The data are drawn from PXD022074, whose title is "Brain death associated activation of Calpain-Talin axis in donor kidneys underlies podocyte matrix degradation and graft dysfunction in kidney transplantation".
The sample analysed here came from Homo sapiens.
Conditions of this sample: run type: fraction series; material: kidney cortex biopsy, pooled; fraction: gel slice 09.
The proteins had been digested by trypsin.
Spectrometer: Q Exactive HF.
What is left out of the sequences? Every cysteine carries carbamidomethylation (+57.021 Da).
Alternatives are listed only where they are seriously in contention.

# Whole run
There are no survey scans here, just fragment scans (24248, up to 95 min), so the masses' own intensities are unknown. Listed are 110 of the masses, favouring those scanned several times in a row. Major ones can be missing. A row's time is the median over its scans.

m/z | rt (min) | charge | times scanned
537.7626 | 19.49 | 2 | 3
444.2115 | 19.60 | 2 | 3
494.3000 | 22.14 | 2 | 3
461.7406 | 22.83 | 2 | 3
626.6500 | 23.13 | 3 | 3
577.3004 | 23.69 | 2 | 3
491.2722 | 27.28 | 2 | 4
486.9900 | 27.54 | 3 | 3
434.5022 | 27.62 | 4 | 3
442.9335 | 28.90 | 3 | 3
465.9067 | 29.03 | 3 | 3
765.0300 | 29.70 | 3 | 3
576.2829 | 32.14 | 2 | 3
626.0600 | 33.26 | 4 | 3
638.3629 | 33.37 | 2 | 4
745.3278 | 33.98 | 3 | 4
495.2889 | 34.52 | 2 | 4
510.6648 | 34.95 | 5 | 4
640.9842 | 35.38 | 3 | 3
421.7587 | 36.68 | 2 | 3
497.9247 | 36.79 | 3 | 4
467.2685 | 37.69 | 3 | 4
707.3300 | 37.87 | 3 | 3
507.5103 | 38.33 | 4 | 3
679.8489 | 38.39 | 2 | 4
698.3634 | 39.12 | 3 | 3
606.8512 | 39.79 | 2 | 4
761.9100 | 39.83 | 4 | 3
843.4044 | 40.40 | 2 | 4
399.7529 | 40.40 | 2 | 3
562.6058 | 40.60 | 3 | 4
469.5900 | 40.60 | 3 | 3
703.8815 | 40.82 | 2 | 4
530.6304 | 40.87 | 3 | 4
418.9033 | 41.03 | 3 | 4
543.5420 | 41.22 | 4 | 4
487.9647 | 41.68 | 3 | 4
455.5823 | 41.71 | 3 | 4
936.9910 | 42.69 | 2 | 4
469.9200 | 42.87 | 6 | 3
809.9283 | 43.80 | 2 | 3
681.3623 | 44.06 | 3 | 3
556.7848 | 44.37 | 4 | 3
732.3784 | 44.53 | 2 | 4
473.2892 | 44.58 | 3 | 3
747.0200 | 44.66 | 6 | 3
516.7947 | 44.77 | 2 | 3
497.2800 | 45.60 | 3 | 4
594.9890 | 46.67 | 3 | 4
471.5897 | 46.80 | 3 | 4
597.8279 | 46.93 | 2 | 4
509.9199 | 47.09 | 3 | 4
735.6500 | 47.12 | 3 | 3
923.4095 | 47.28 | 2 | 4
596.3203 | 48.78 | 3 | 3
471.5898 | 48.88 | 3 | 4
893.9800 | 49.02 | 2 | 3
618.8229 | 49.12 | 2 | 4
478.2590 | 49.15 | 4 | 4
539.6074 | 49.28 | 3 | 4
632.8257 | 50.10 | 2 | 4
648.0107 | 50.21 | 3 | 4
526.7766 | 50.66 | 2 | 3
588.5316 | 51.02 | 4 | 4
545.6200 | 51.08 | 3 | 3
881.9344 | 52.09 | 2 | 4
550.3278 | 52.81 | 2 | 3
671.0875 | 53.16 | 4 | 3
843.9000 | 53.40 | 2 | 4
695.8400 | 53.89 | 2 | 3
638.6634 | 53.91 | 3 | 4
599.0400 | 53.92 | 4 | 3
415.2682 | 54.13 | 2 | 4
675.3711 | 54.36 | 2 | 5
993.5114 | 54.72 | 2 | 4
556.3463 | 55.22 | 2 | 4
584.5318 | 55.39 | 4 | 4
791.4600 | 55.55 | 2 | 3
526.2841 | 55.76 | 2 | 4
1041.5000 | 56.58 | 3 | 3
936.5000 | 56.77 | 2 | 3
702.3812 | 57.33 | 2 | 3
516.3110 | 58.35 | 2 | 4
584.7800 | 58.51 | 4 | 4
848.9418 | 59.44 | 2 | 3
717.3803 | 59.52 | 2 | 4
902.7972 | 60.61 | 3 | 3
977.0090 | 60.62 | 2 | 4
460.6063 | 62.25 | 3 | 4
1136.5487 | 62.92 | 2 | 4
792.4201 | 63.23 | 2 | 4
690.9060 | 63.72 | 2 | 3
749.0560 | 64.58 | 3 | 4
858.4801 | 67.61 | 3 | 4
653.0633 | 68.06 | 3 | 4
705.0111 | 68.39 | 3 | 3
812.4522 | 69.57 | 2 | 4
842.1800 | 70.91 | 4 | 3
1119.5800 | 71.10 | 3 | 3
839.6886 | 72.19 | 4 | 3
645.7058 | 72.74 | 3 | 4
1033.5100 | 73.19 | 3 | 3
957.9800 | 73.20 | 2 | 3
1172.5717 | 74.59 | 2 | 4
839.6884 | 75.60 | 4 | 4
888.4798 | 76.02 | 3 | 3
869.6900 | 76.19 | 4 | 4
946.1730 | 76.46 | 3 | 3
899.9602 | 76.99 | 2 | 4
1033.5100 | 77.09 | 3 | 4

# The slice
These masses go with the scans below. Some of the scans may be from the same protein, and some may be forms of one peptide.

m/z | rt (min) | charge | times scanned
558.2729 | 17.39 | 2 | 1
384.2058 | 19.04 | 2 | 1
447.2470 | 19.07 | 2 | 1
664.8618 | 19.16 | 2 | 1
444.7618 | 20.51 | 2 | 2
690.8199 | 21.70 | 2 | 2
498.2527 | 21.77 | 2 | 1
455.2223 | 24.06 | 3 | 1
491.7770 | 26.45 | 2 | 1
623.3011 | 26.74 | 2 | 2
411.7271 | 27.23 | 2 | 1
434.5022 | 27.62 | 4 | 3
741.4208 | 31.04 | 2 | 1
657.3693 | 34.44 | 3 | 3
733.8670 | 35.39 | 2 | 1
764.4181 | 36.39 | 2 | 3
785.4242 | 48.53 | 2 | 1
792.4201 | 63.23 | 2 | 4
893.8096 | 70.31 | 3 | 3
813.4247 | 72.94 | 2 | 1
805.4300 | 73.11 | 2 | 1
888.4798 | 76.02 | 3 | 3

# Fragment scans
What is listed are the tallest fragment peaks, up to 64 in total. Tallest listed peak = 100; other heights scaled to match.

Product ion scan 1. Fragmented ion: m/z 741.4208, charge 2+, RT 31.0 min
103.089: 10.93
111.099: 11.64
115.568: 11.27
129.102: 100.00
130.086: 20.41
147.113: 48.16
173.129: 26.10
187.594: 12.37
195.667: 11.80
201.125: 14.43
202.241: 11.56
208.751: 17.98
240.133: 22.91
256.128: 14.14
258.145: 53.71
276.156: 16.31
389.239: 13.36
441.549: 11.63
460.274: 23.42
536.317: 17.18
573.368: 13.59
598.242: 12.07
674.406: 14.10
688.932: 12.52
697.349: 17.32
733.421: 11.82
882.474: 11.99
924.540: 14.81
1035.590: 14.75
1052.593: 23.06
Possible identities:
#1 ATEKQHITLALEK | firm
From: MICOS complex subunit MIC60 (IMMT, Q16891)
Peak assignments:
y1+ 147.113
y2+ 276.156
y3+ 389.239
y4+ 460.274
y5+ 573.368
y6+ 674.406
y8+ 924.540
y9+ 1052.593
y1-H2O+ 129.102
y1-NH3+ 130.086
y2-H2O+ 258.145
y9-NH3+ 1035.590

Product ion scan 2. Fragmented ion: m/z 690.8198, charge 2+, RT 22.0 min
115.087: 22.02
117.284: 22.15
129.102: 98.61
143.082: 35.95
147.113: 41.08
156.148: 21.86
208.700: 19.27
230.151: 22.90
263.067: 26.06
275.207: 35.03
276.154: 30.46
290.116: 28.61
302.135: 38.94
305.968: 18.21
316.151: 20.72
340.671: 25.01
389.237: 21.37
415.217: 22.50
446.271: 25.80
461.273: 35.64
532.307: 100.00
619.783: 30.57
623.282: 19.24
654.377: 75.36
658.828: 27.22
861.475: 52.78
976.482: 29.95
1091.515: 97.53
Possible identities:
#1 AAM[+15.9949]DN[+0.9840]SEIAGEKK | firm
From: MICOS complex subunit MIC60 (IMMT, Q16891)
Peak assignments:
y1+ 147.113
y2+ 275.207
y4+ 461.273
y5+ 532.307
y8+ 861.475
y9+ 976.482
y10+ 1091.515
y11++ 619.783
b2+ 143.082
b3+ 290.116
y1-H2O+ 129.102
a2+ 115.087
int. M[+15.9949]D 263.067

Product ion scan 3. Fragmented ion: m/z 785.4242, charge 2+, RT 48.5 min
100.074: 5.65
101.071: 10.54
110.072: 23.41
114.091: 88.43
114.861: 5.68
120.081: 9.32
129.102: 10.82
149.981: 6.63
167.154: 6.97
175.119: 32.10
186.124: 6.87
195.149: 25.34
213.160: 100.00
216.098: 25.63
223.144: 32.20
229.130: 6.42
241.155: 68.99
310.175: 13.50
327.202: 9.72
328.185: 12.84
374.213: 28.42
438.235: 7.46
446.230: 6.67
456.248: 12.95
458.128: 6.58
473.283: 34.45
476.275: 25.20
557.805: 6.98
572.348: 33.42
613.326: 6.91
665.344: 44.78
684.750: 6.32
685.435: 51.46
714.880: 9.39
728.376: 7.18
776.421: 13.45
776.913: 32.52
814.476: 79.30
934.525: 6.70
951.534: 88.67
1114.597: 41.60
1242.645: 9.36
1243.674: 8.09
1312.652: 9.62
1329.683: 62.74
Possible identities:
#1 [+42.0106]-VVSQYHELVVQAR | good
From: MICOS complex subunit MIC60 (IMMT, Q16891)
Peak assignments:
y1+ 175.119
y3+ 374.213
y4+ 473.283
y5+ 572.348
y6+ 685.435
y7+ 814.476
y8+ 951.534
y8++ 476.275
y9+ 1114.597
y9++ 557.805
y10+ 1242.645
y11+ 1329.683
y11++ 665.344
y12++ 714.880
b2+ 241.155
b3+ 328.185
b4+ 456.248
y2-NH3+ 229.130
y10-NH3++ 613.326
y11-NH3+ 1312.652
b2-H2O+ 223.144
b3-H2O+ 310.175
b4-H2O+ 438.235
a1+ 114.091
a2+ 213.160
precursor-H2O++ 776.421
precursor-NH3++ 776.913
int. SQ 216.098
int. VVQ 327.202
imm. Q 101.071
imm. H 110.072

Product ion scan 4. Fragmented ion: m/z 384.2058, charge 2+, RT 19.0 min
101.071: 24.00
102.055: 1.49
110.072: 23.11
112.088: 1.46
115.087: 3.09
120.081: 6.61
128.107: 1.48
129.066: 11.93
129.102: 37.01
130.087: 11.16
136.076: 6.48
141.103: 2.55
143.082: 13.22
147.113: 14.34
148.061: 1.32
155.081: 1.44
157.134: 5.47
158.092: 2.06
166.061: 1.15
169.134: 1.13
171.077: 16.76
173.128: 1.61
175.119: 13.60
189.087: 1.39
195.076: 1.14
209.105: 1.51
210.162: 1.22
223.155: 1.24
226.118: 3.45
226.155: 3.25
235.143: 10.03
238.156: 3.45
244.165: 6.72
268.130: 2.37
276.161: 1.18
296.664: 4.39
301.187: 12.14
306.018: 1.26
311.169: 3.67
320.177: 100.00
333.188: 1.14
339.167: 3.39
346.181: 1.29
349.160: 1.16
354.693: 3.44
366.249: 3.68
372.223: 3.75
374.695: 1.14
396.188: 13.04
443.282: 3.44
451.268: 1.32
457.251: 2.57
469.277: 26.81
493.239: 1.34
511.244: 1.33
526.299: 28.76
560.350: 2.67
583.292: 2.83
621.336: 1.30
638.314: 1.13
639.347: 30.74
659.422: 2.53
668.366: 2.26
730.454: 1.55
Possible identities:
#1 GSPGPAGPK | firm
From: Collagen alpha-1(I) chain (COL1A1, P02452)
Peak assignments:
y1+ 147.113
y2+ 244.165
y3+ 301.187
y4+ 372.223
y5+ 469.277
y5++ 235.143
y6+ 526.299
b5+ 396.188
y1-H2O+ 129.102
y1-NH3+ 130.087
y2-H2O+ 226.155
int. GPA 226.118
int. SPGP 339.167

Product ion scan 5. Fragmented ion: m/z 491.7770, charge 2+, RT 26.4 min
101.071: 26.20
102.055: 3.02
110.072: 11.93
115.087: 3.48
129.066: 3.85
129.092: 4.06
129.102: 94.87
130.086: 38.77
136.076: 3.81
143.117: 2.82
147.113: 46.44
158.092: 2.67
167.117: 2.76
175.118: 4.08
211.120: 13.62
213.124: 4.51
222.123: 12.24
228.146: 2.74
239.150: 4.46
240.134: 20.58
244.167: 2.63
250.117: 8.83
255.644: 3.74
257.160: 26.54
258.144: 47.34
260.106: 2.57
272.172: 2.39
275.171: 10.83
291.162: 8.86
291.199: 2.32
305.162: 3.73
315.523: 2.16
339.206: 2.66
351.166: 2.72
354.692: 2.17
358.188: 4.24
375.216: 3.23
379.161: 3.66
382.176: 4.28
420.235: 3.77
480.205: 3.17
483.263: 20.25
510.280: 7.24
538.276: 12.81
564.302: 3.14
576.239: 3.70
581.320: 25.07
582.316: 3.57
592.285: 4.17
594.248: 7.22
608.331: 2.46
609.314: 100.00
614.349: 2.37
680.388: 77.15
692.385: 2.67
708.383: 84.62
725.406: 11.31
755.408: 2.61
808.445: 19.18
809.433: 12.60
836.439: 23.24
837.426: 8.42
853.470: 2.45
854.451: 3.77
Possible identities:
#1 ARFYAVQK | firm
From: MICOS complex subunit MIC60 (IMMT, Q16891)
Peak assignments:
y1+ 147.113
y2+ 275.171
y6+ 755.408
b2+ 228.146
b3+ 375.216
b4+ 538.276
b5+ 609.314
b5++ 305.162
b6+ 708.383
b6++ 354.692
b7+ 836.439
y1-H2O+ 129.102
y1-NH3+ 130.086
y2-H2O+ 257.160
y2-NH3+ 258.144
b2-NH3+ 211.120
b3-NH3+ 358.188
b5-NH3+ 592.285
a4+ 510.280
a5+ 581.320
a6+ 680.388
a7+ 808.445
precursor-NH3++ 483.263
int. FYA 382.176
imm. Q 101.071
imm. Y 136.076

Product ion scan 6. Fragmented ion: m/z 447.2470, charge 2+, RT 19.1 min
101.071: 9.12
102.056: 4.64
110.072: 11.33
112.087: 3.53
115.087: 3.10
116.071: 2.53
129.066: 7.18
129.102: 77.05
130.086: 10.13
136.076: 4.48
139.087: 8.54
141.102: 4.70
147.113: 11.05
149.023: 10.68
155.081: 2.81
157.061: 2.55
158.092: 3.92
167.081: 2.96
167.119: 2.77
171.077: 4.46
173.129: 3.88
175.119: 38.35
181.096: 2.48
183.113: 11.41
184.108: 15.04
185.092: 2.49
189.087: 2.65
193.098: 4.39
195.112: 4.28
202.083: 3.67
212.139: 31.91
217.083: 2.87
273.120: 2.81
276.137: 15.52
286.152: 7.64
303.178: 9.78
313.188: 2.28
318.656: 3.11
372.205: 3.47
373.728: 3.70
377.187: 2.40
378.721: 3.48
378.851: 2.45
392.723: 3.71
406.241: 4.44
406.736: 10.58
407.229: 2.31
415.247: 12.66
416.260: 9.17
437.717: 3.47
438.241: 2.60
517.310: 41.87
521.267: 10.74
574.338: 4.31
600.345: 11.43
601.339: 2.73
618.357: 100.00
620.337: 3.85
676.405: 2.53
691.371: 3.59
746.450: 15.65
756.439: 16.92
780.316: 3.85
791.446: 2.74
Possible identities:
#1 M[+15.9949]KTTIQR | firm
From: ATP-dependent 6-phosphofructokinase, platelet type (PFKP, Q01813)
Peak assignments:
y1+ 175.119
y2+ 303.178
y3+ 416.260
y4+ 517.310
y5+ 618.357
y6+ 746.450
y6++ 373.728
b2+ 276.137
b3+ 377.187
y1-NH3+ 158.092
y2-NH3+ 286.152
y5-H2O+ 600.345
y5-NH3+ 601.339
b2-CH4SO+ 212.139
b3-CH4SO+ 313.188
precursor-CH4SO++ 415.247
precursor-H2O++ 438.241
imm. Q 101.071
imm. R-NH3 112.087

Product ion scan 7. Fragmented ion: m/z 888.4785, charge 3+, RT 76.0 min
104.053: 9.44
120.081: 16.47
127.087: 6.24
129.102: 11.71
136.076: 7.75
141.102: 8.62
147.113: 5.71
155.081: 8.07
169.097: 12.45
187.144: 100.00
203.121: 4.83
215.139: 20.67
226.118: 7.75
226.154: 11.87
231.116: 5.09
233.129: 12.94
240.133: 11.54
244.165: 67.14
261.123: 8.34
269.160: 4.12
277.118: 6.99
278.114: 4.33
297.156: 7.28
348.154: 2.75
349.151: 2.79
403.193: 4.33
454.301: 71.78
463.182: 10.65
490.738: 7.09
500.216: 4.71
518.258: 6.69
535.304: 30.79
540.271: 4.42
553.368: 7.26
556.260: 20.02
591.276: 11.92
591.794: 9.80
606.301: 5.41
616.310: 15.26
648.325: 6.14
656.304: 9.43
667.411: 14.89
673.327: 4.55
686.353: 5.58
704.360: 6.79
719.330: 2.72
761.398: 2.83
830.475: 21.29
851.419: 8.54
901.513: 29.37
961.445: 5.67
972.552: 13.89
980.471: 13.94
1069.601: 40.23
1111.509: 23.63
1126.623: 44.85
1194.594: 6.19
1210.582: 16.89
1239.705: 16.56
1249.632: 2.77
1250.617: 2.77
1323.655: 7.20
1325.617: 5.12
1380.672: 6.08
Possible identities:
#1 TIPYSDKLFEMVLGPAAYNVPLPK | firm
From: MICOS complex subunit MIC60 (IMMT, Q16891)
Peak assignments:
y1+ 147.113
y2+ 244.165
y4+ 454.301
y5+ 553.368
y6+ 667.411
y7+ 830.475
y8+ 901.513
y9+ 972.552
y10+ 1069.601
y10++ 535.304
y11+ 1126.623
y12+ 1239.705
b2+ 215.139
b10+ 1194.594
y1-H2O+ 129.102
y2-H2O+ 226.154
a2+ 187.144
int. GP-CO 127.087
int. PA-CO 141.102
int. GP 155.081
int. PA 169.097
int. MV-CO 203.121
int. GPA 226.118
int. MV 231.116
int. PY-CO 233.129
int. PAA 240.133
int. PY 261.123
int. FE 277.118
int. YN 278.114
int. GPAA 297.156
int. PYS 348.154
int. AYN 349.151
int. PYSD 463.182
int. PYSDK 591.276
int. PAAYNV 616.310
int. PYSDKL 704.360
imm. M 104.053
imm. F 120.081
imm. Y 136.076

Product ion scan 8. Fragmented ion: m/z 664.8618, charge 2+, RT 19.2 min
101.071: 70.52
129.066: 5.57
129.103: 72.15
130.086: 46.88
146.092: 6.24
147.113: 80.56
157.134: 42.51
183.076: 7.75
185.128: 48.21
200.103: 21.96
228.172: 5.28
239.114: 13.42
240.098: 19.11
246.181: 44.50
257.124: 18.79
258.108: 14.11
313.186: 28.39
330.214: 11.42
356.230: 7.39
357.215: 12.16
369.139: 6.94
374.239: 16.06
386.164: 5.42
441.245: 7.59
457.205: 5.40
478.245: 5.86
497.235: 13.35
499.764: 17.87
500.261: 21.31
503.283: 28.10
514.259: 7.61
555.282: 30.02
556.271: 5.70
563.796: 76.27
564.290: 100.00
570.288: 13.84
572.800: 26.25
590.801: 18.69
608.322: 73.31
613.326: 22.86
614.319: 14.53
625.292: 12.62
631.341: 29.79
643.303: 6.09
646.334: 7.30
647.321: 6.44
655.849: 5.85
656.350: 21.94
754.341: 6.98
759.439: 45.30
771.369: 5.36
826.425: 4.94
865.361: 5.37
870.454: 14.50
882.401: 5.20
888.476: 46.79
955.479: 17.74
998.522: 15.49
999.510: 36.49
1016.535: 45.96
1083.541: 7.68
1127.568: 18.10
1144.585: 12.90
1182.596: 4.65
Possible identities:
#1 LAQQEKQEQVK | firm
From: MICOS complex subunit MIC60 (IMMT, Q16891)
Peak assignments:
y1+ 147.113
y2+ 246.181
y3+ 374.239
y4+ 503.283
y5+ 631.341
y6+ 759.439
y7+ 888.476
y8+ 1016.535
y9+ 1144.585
y9++ 572.800
y10++ 608.322
b2+ 185.128
b3+ 313.186
b4+ 441.245
b5+ 570.288
b8+ 955.479
b8++ 478.245
b9+ 1083.541
y1-H2O+ 129.103
y1-NH3+ 130.086
y2-H2O+ 228.172
y3-H2O+ 356.230
y3-NH3+ 357.215
y5-H2O+ 613.326
y5-NH3+ 614.319
y8-H2O+ 998.522
y8-NH3+ 999.510
y8-H2O++ 499.764
y8-NH3++ 500.261
y9-NH3+ 1127.568
y9-H2O++ 563.796
y9-NH3++ 564.290
a2+ 157.134
precursor-H2O++ 655.849
precursor-NH3++ 656.350
int. AQ 200.103
int. QE-H2O 240.098
int. QQ 257.124
int. QE 258.108
int. QQE 386.164
int. AQQE 457.205
int. QQEK 514.259
imm. Q 101.071

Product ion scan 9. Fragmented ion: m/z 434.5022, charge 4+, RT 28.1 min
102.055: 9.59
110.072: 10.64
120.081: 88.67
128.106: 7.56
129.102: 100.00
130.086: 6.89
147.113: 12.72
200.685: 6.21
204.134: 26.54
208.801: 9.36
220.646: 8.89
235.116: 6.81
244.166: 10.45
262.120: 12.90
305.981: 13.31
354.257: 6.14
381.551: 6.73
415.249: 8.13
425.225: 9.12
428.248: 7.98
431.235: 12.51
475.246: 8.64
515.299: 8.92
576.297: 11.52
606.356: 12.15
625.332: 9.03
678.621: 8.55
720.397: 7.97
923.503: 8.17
Possible identities:
#1 KKEVAGAKPHITAAEGK | good
From: MICOS complex subunit MIC60 (IMMT, Q16891)
Peak assignments:
y1+ 147.113
y2+ 204.134
y5+ 475.246
y6+ 576.297
y9+ 923.503
b2++ 129.102
y1-NH3+ 130.086
b10-NH3++ 515.299
int. KEVA 428.248
imm. E 102.055
imm. H 110.072

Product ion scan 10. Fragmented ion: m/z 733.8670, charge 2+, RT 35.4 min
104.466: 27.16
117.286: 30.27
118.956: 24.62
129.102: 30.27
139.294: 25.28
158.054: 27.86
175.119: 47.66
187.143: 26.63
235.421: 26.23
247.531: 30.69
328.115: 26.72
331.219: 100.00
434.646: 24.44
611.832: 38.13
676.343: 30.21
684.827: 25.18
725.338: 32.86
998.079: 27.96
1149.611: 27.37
Possible identities: none found

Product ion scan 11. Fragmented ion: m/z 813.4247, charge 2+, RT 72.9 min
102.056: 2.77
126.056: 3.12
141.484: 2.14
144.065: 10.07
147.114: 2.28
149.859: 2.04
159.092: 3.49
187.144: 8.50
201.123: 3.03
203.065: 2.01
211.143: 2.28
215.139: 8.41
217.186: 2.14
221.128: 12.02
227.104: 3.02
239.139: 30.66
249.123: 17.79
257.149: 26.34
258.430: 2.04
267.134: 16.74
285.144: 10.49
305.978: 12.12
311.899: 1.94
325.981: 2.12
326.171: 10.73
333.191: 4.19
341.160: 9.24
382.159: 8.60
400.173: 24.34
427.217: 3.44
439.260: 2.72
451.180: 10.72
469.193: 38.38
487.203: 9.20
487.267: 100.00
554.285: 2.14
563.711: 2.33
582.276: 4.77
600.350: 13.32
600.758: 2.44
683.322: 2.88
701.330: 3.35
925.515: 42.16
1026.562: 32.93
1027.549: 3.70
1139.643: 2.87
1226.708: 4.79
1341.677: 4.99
Possible identities:
#1 [+42.0106]-ELDSITPEVLPGWK | good
From: MICOS complex subunit MIC60 (IMMT, Q16891)
Peak assignments:
y1+ 147.114
y2+ 333.191
y4+ 487.267
y5+ 600.350
y8+ 925.515
y9+ 1026.562
y10+ 1139.643
b2+ 285.144
b3+ 400.173
b4+ 487.203
b6+ 701.330
b2-H2O+ 267.134
b3-H2O+ 382.159
b4-H2O+ 469.193
b5-H2O+ 582.276
b6-H2O+ 683.322
a1+ 144.065
a2+ 257.149
int. IT-CO 187.144
int. SI 201.123
int. DS 203.065
int. LP 211.143
int. IT 215.139
int. PE 227.104
int. PEV 326.171
int. PGW 341.160
int. TPEV 427.217
imm. E 102.056
imm. W 159.092

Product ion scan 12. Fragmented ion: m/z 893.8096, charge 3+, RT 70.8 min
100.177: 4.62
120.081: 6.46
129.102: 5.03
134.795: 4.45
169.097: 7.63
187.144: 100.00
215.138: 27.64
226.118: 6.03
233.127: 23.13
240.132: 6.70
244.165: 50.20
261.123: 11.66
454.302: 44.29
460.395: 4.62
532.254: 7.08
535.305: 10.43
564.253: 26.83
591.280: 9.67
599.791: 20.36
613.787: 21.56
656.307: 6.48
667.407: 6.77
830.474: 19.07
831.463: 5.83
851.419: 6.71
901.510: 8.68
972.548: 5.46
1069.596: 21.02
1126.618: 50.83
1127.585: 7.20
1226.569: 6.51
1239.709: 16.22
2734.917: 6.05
Against scan 7, this peptide measures about 15.99 Da heavier. Recurring here: that scan's y6+, y7+, y8+, y9+, y10+, y10++, y11+ and y12+.
Possible identities:
#1 TIPYSDKLFEM[+15.9949]VLGPAAYNVPLPK | good
From: MICOS complex subunit MIC60 (IMMT, Q16891)
Peak assignments:
y2+ 244.165
y4+ 454.302
y6+ 667.407
y7+ 830.474
y8+ 901.510
y9+ 972.548
y10+ 1069.596
y10++ 535.305
y11+ 1126.618
y12+ 1239.709
b2+ 215.138
y1-H2O+ 129.102
a2+ 187.144
int. PA 169.097
int. GPA 226.118
int. PY-CO 233.127
int. PAA 240.132
int. PY 261.123
int. PYSDK 591.280
imm. F 120.081

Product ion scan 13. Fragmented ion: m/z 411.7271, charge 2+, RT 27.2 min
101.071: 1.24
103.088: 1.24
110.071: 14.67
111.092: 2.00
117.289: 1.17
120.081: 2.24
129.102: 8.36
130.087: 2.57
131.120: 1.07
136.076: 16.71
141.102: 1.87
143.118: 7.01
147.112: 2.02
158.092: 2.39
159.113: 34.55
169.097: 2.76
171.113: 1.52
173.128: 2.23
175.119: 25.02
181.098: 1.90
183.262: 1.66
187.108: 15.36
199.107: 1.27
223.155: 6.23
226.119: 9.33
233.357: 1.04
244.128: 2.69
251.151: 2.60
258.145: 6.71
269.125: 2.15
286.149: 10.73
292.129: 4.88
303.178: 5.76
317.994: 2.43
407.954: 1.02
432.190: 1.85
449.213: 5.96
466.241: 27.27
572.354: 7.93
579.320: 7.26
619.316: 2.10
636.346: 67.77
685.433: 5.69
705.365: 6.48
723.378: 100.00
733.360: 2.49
Possible identities:
#1 VSGLYQR | firm
From: Dimethylglycine dehydrogenase, mitochondrial (DMGDH, Q9UI17)
Peak assignments:
y1+ 175.119
y2+ 303.178
y3+ 466.241
y4+ 579.320
y5+ 636.346
y6+ 723.378
b2+ 187.108
b3+ 244.128
y1-NH3+ 158.092
y2-NH3+ 286.149
y3-NH3+ 449.213
y5-NH3+ 619.316
y6-H2O+ 705.365
b2-H2O+ 169.097
b3-H2O+ 226.119
a2+ 159.113
int. GL-CO 143.118
int. GL 171.113
int. SGL 258.145
int. YQ 292.129
imm. Q 101.071
imm. Y 136.076

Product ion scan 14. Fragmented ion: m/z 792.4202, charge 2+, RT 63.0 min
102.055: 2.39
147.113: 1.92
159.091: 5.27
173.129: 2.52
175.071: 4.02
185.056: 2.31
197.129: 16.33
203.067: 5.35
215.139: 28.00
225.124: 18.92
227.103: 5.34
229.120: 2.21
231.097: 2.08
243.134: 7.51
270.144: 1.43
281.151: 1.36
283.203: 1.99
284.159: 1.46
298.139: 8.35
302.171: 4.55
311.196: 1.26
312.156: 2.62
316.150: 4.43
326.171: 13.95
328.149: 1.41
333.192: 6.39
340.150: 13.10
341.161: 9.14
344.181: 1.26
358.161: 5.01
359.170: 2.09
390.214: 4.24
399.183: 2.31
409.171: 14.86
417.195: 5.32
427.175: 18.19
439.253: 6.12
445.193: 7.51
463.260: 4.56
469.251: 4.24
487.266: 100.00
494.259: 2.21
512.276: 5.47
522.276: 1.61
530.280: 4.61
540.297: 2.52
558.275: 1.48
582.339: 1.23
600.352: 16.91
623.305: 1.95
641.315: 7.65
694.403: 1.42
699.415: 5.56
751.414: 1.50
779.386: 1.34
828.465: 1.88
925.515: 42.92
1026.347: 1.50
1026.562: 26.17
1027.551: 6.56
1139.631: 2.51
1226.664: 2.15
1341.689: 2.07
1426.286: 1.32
Against scan 11, the neutral mass is about 42.01 Da lighter. The peaks in common include that scan's y1+, y2+, y4+, y5+, y8+ and y9+. Moved by the same mass: that scan's b2+ to 243.134, b3+ to 358.161, b4+ to 445.193.
Possible identities:
#1 ELDSITPEVLPGWK | firm
From: MICOS complex subunit MIC60 (IMMT, Q16891)
Peak assignments:
y1+ 147.113
y2+ 333.192
y3+ 390.214
y4+ 487.266
y5+ 600.352
y6+ 699.415
y7+ 828.465
y8+ 925.515
y8++ 463.260
y9+ 1026.562
b2+ 243.134
b3+ 358.161
b4+ 445.193
b5+ 558.275
b2-H2O+ 225.124
b3-H2O+ 340.150
b6-H2O+ 641.315
a1+ 102.055
a2+ 215.139
a4+ 417.195
a5+ 530.280
int. DS-CO 175.071
int. DS-H2O 185.056
int. DS 203.067
int. PE 227.103
int. LD 229.120
int. SIT-H2O 284.159
int. LDS-H2O 298.139
int. SIT 302.171
int. LDS 316.150
int. PEV 326.171
int. TPE 328.149
int. PGW 341.161
int. PEVL 439.253
imm. W 159.091

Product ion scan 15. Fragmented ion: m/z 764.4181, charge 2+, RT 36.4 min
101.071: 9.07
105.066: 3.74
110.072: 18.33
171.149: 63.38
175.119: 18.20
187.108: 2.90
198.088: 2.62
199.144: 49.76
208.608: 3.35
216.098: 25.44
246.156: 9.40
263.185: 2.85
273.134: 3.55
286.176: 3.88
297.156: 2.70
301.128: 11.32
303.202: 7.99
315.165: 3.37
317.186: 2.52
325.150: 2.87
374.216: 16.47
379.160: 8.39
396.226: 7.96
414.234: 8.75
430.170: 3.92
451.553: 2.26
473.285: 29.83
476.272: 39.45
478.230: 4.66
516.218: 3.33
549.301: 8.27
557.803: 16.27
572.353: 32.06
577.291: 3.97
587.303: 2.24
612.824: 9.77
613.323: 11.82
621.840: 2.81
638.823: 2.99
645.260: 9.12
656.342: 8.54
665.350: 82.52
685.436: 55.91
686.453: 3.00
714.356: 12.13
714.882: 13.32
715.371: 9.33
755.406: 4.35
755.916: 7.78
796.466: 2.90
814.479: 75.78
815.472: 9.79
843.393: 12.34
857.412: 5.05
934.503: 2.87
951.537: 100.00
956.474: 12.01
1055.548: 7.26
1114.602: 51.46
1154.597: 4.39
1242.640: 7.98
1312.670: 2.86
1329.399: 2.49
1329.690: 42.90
Compared with scan 3, this peptide measures about 42.01 Da lighter. Recurring here: that scan's y7+, y8+, y8++, y9+, y9++, y11+, y11++ and y12++. Shifted by that mass: scan 3's b2+ to 199.144, b3+ to 286.176, b4+ to 414.234.
Possible identities:
#1 VVSQYHELVVQAR | firm
From: MICOS complex subunit MIC60 (IMMT, Q16891)
Peak assignments:
y1+ 175.119
y2+ 246.156
y3+ 374.216
y4+ 473.285
y5+ 572.353
y6+ 685.436
y7+ 814.479
y8+ 951.537
y8++ 476.272
y9+ 1114.602
y9++ 557.803
y10++ 621.840
y11+ 1329.690
y11++ 665.350
y12++ 714.882
b2+ 199.144
b3+ 286.176
b4+ 414.234
b5+ 577.291
b6+ 714.356
b7+ 843.393
b8+ 956.474
b9+ 1055.548
y7-H2O+ 796.466
y8-NH3+ 934.503
y10-H2O++ 612.824
y10-NH3++ 613.323
y11-NH3+ 1312.670
y11-H2O++ 656.342
b4-H2O+ 396.226
a2+ 171.149
a5+ 549.301
precursor-H2O++ 755.406
int. VS 187.108
int. SQ-H2O 198.088
int. SQ 216.098
int. YH-CO 273.134
int. VSQ-H2O 297.156
int. YH 301.128
int. VSQ 315.165
int. SQY 379.160
int. YHE 430.170
int. VSQY 478.230
int. SQYH 516.218
imm. Q 101.071
imm. H 110.072

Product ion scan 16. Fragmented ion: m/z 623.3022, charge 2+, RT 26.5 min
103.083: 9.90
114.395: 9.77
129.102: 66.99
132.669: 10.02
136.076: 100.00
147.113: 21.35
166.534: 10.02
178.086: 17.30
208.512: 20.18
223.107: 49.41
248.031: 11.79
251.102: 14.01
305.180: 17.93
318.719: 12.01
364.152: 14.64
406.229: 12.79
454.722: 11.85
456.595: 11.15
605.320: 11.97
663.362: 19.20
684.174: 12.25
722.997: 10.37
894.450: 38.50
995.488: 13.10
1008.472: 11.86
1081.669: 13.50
Possible identities:
#1 YSTSGSSGLTTGK | firm
From: MICOS complex subunit MIC60 (IMMT, Q16891)
Peak assignments:
y1+ 147.113
y3+ 305.180
y4+ 406.229
y7+ 663.362
y10+ 894.450
y11+ 995.488
b2+ 251.102
y1-H2O+ 129.102
a2+ 223.107
imm. Y 136.076

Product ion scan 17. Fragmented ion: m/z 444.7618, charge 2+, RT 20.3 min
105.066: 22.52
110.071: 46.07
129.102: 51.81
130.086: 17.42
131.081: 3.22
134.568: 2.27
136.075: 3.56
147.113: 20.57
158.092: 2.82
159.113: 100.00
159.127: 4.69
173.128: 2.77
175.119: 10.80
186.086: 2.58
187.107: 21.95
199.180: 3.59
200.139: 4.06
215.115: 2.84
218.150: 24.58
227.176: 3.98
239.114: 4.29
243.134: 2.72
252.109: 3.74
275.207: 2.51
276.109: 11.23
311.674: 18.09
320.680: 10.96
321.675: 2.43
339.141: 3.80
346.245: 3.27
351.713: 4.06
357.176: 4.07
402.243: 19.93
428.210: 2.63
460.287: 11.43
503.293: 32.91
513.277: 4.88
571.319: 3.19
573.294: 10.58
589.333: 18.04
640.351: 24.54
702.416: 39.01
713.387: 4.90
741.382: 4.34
Possible identities:
#1 SVIENAKK | firm
From: MICOS complex subunit MIC60 (IMMT, Q16891)
Peak assignments:
y1+ 147.113
y2+ 275.207
y3+ 346.245
y4+ 460.287
y5+ 589.333
y6+ 702.416
y6++ 351.713
b2+ 187.107
y1-H2O+ 129.102
y1-NH3+ 130.086
y5-H2O+ 571.319
a2+ 159.113
int. NA-CO 158.092
int. NA 186.086
int. AK 200.139
int. IE 243.134
int. IEN 357.176

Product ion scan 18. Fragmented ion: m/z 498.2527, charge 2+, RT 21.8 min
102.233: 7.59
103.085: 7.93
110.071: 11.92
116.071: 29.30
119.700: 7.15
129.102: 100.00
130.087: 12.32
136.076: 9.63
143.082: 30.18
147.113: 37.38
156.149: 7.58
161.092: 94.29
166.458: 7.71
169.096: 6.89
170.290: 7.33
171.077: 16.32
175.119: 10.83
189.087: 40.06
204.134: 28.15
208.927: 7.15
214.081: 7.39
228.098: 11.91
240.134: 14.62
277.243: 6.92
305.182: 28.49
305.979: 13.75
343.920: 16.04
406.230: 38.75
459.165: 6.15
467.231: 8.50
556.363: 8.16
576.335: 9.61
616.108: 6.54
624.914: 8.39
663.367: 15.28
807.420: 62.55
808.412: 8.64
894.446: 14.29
Compared with scan 16, the neutral mass is about 250.10 Da lighter. Shared peaks include that scan's y1+, y3+, y4+, y7+ and y10+.
Possible identities:
#1 TSGSSGLTTGK | firm
From: MICOS complex subunit MIC60 (IMMT, Q16891)
Peak assignments:
y1+ 147.113
y2+ 204.134
y3+ 305.182
y4+ 406.230
y6+ 576.335
y7+ 663.367
y9+ 807.420
y10+ 894.446
b2+ 189.087
y1-H2O+ 129.102
y1-NH3+ 130.087
b2-H2O+ 171.077
b3-H2O+ 228.098
a2+ 161.092

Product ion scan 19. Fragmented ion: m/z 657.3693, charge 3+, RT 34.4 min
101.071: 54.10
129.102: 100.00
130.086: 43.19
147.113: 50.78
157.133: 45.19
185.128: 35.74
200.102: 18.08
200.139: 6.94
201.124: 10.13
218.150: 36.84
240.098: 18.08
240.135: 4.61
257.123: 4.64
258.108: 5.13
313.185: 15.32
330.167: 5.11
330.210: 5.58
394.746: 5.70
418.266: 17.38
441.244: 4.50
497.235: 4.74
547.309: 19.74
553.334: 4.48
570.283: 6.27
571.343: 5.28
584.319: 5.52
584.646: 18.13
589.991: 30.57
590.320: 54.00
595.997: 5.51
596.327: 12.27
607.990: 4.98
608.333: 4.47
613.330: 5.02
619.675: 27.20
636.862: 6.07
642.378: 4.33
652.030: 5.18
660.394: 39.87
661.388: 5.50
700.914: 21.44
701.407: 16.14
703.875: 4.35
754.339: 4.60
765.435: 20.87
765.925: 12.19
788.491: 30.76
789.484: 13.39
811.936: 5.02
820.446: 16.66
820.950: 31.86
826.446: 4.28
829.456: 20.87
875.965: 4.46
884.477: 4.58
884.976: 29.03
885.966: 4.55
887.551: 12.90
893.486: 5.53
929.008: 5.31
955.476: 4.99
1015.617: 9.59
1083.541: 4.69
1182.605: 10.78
Compared with scan 8, the neutral mass is about 641.38 Da heavier. Shared peaks include scan 8's b2+, b3+, b4+, b5+, b8+, b9+ and y1+. Moved by the same mass, divided by the ion's charge: scan 8's y2+ to 887.551 (y8+ here), y3+ to 1015.617 (y9+ here), y9++ to 893.486 (y15++ here), y10++ to 929.008 (y16++ here).
Possible identities:
#1 LAQQEKQEQVKIESLAK | firm
From: MICOS complex subunit MIC60 (IMMT, Q16891)
Peak assignments:
y1+ 147.113
y2+ 218.150
y4+ 418.266
y5+ 547.309
y6+ 660.394
y7+ 788.491
y7++ 394.746
y8+ 887.551
y9+ 1015.617
y11++ 636.862
y12++ 700.914
y13++ 765.435
y14++ 829.456
y15++ 893.486
y15+++ 595.997
y16++ 929.008
y16+++ 619.675
b2+ 185.128
b3+ 313.185
b4+ 441.244
b5+ 570.283
b7+ 826.446
b8+ 955.476
b9+ 1083.541
b10+ 1182.605
b14++ 820.446
y1-H2O+ 129.102
y1-NH3+ 130.086
y2-H2O+ 200.139
y2-NH3+ 201.124
y6-H2O+ 642.378
y14-NH3++ 820.950
y15-H2O++ 884.477
y15-NH3++ 884.976
b12-NH3++ 703.875
b14-NH3++ 811.936
a2+ 157.133
int. AQ 200.102
int. QE-H2O 240.098
int. QQ 257.123
int. QE 258.108
int. IES 330.167
imm. Q 101.071

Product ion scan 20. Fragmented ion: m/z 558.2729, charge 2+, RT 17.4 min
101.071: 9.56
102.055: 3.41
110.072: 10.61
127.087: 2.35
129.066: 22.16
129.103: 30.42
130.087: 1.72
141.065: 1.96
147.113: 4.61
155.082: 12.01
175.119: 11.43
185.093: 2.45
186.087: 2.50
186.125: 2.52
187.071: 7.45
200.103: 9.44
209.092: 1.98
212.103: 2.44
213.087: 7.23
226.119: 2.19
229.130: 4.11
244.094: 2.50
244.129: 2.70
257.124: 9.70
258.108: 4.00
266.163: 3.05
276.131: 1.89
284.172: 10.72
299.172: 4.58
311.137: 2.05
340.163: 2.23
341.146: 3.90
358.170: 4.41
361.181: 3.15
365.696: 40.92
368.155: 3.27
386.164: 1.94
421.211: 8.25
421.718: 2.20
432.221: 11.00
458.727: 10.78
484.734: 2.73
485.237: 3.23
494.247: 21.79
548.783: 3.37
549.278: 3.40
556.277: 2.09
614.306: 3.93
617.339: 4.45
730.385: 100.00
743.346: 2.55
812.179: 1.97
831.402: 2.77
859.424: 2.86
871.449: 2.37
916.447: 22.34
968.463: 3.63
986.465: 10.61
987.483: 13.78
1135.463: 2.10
Possible identities:
#1 GAAGEP[+15.9949]GKAGER | good
From: Collagen alpha-1(I) chain (COL1A1, P02452)
Peak assignments:
y1+ 175.119
y3+ 361.181
y4+ 432.221
y6+ 617.339
y7+ 730.385
y7++ 365.696
y8+ 859.424
y9+ 916.447
y9++ 458.727
y10+ 987.483
y10++ 494.247
b2+ 129.066
b3+ 200.103
b4+ 257.124
b5+ 386.164
y8-H2O++ 421.211
y10-H2O++ 485.237
b5-H2O+ 368.155
a2+ 101.071
a4+ 229.130
a5+ 358.170
int. GK 186.125
int. GE 187.071
int. AGE 258.108
int. P[+15.9949]GK 299.172
imm. E 102.055

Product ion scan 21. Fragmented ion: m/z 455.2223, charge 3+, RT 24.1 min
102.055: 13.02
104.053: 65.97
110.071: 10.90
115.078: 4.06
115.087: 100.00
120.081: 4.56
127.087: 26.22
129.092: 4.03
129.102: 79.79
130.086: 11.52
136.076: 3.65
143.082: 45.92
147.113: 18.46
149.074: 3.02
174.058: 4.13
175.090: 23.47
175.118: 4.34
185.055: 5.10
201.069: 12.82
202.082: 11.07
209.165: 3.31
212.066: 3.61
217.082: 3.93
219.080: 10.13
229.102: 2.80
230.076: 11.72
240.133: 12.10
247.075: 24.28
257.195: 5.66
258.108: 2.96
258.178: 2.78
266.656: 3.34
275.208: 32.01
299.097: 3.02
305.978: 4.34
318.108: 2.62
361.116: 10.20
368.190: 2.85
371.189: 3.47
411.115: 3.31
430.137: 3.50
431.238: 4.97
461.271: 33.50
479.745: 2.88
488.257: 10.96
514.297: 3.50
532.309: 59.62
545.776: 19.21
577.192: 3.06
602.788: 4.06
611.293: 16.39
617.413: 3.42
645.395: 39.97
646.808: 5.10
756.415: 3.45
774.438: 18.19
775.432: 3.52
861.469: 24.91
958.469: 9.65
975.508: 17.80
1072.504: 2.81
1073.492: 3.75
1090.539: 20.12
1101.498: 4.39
Against scan 2, this peptide measures about 16.98 Da lighter. Shared peaks include scan 2's b2+, y1+, y2+, y4+, y5+ and y8+. Shifted by that mass, divided by the ion's charge: that scan's y11++ to 611.293.
Possible identities:
#1 AAMDNSEIAGEKK | firm
From: MICOS complex subunit MIC60 (IMMT, Q16891)
Peak assignments:
y1+ 147.113
y2+ 275.208
y4+ 461.271
y5+ 532.309
y5++ 266.656
y6+ 645.395
y7+ 774.438
y8+ 861.469
y8++ 431.238
y9+ 975.508
y9++ 488.257
y10+ 1090.539
y10++ 545.776
y11++ 611.293
y12++ 646.808
b2+ 143.082
y1-H2O+ 129.102
y1-NH3+ 130.086
y2-H2O+ 257.195
y2-NH3+ 258.178
y5-H2O+ 514.297
y9-NH3++ 479.745
a2+ 115.087
int. NS 202.082
int. SE 217.082
int. MD-CO 219.080
int. DN 230.076
int. MD 247.075
int. AGE 258.108
int. MDN 361.116
imm. E 102.055
imm. M 104.053

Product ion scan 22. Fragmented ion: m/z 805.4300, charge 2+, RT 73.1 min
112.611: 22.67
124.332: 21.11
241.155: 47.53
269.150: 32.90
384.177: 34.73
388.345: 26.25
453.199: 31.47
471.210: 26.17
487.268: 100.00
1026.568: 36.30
Possible identities:
#1 [+26.0157]-ELDSITPEVLPGWK | tentative
From: MICOS complex subunit MIC60 (IMMT, Q16891), if the peptide is right
Peak assignments:
y4+ 487.268
y9+ 1026.568
b2+ 269.150
b3+ 384.177
b4+ 471.210
b4-H2O+ 453.199
a2+ 241.155

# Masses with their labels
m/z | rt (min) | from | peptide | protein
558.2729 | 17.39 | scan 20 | GAAGEP[+15.9949]GKAGER | COL1A1
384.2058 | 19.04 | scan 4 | GSPGPAGPK | COL1A1
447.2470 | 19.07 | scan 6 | M[+15.9949]KTTIQR | PFKP
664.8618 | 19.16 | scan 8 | LAQQEKQEQVK | IMMT
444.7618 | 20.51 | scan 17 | SVIENAKK | IMMT
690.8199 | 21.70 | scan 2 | AAM[+15.9949]DN[+0.9840]SEIAGEKK | IMMT
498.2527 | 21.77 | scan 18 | TSGSSGLTTGK | IMMT
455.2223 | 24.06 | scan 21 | AAMDNSEIAGEKK | IMMT
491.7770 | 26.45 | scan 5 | ARFYAVQK | IMMT
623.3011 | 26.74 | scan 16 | YSTSGSSGLTTGK | IMMT
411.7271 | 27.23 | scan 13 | VSGLYQR | DMGDH
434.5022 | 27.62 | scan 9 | KKEVAGAKPHITAAEGK | IMMT
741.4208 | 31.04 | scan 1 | ATEKQHITLALEK | IMMT
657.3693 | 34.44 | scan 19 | LAQQEKQEQVKIESLAK | IMMT
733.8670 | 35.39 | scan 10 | no label | -
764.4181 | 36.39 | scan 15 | VVSQYHELVVQAR | IMMT
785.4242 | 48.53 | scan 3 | [+42.0106]-VVSQYHELVVQAR | IMMT
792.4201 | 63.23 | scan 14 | ELDSITPEVLPGWK | IMMT
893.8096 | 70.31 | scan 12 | TIPYSDKLFEM[+15.9949]VLGPAAYNVPLPK | IMMT
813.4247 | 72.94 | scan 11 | [+42.0106]-ELDSITPEVLPGWK | IMMT
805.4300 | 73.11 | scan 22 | [+26.0157]-ELDSITPEVLPGWK (only a guess) | IMMT, if the peptide is right
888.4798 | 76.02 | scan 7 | TIPYSDKLFEMVLGPAAYNVPLPK | IMMT

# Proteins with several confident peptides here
- Scans 1, 2, 3, 5, 7, 8, 9, 11, 12, 14, 15, 16, 17, 18, 19 and 21: 12 peptides of MICOS complex subunit MIC60 (IMMT, Q16891). These scans cover residues 33-45, 78-101, 206-222, 258-270, 307-330, 354-366, 372-385, 424-436 and 633-640 of its 758 residues. Scan 22 may belong here too.
- Scans 4 and 20: 2 peptides of Collagen alpha-1(I) chain (COL1A1, P02452). These scans cover residues 512-520 and 587-598 of its 1464 residues.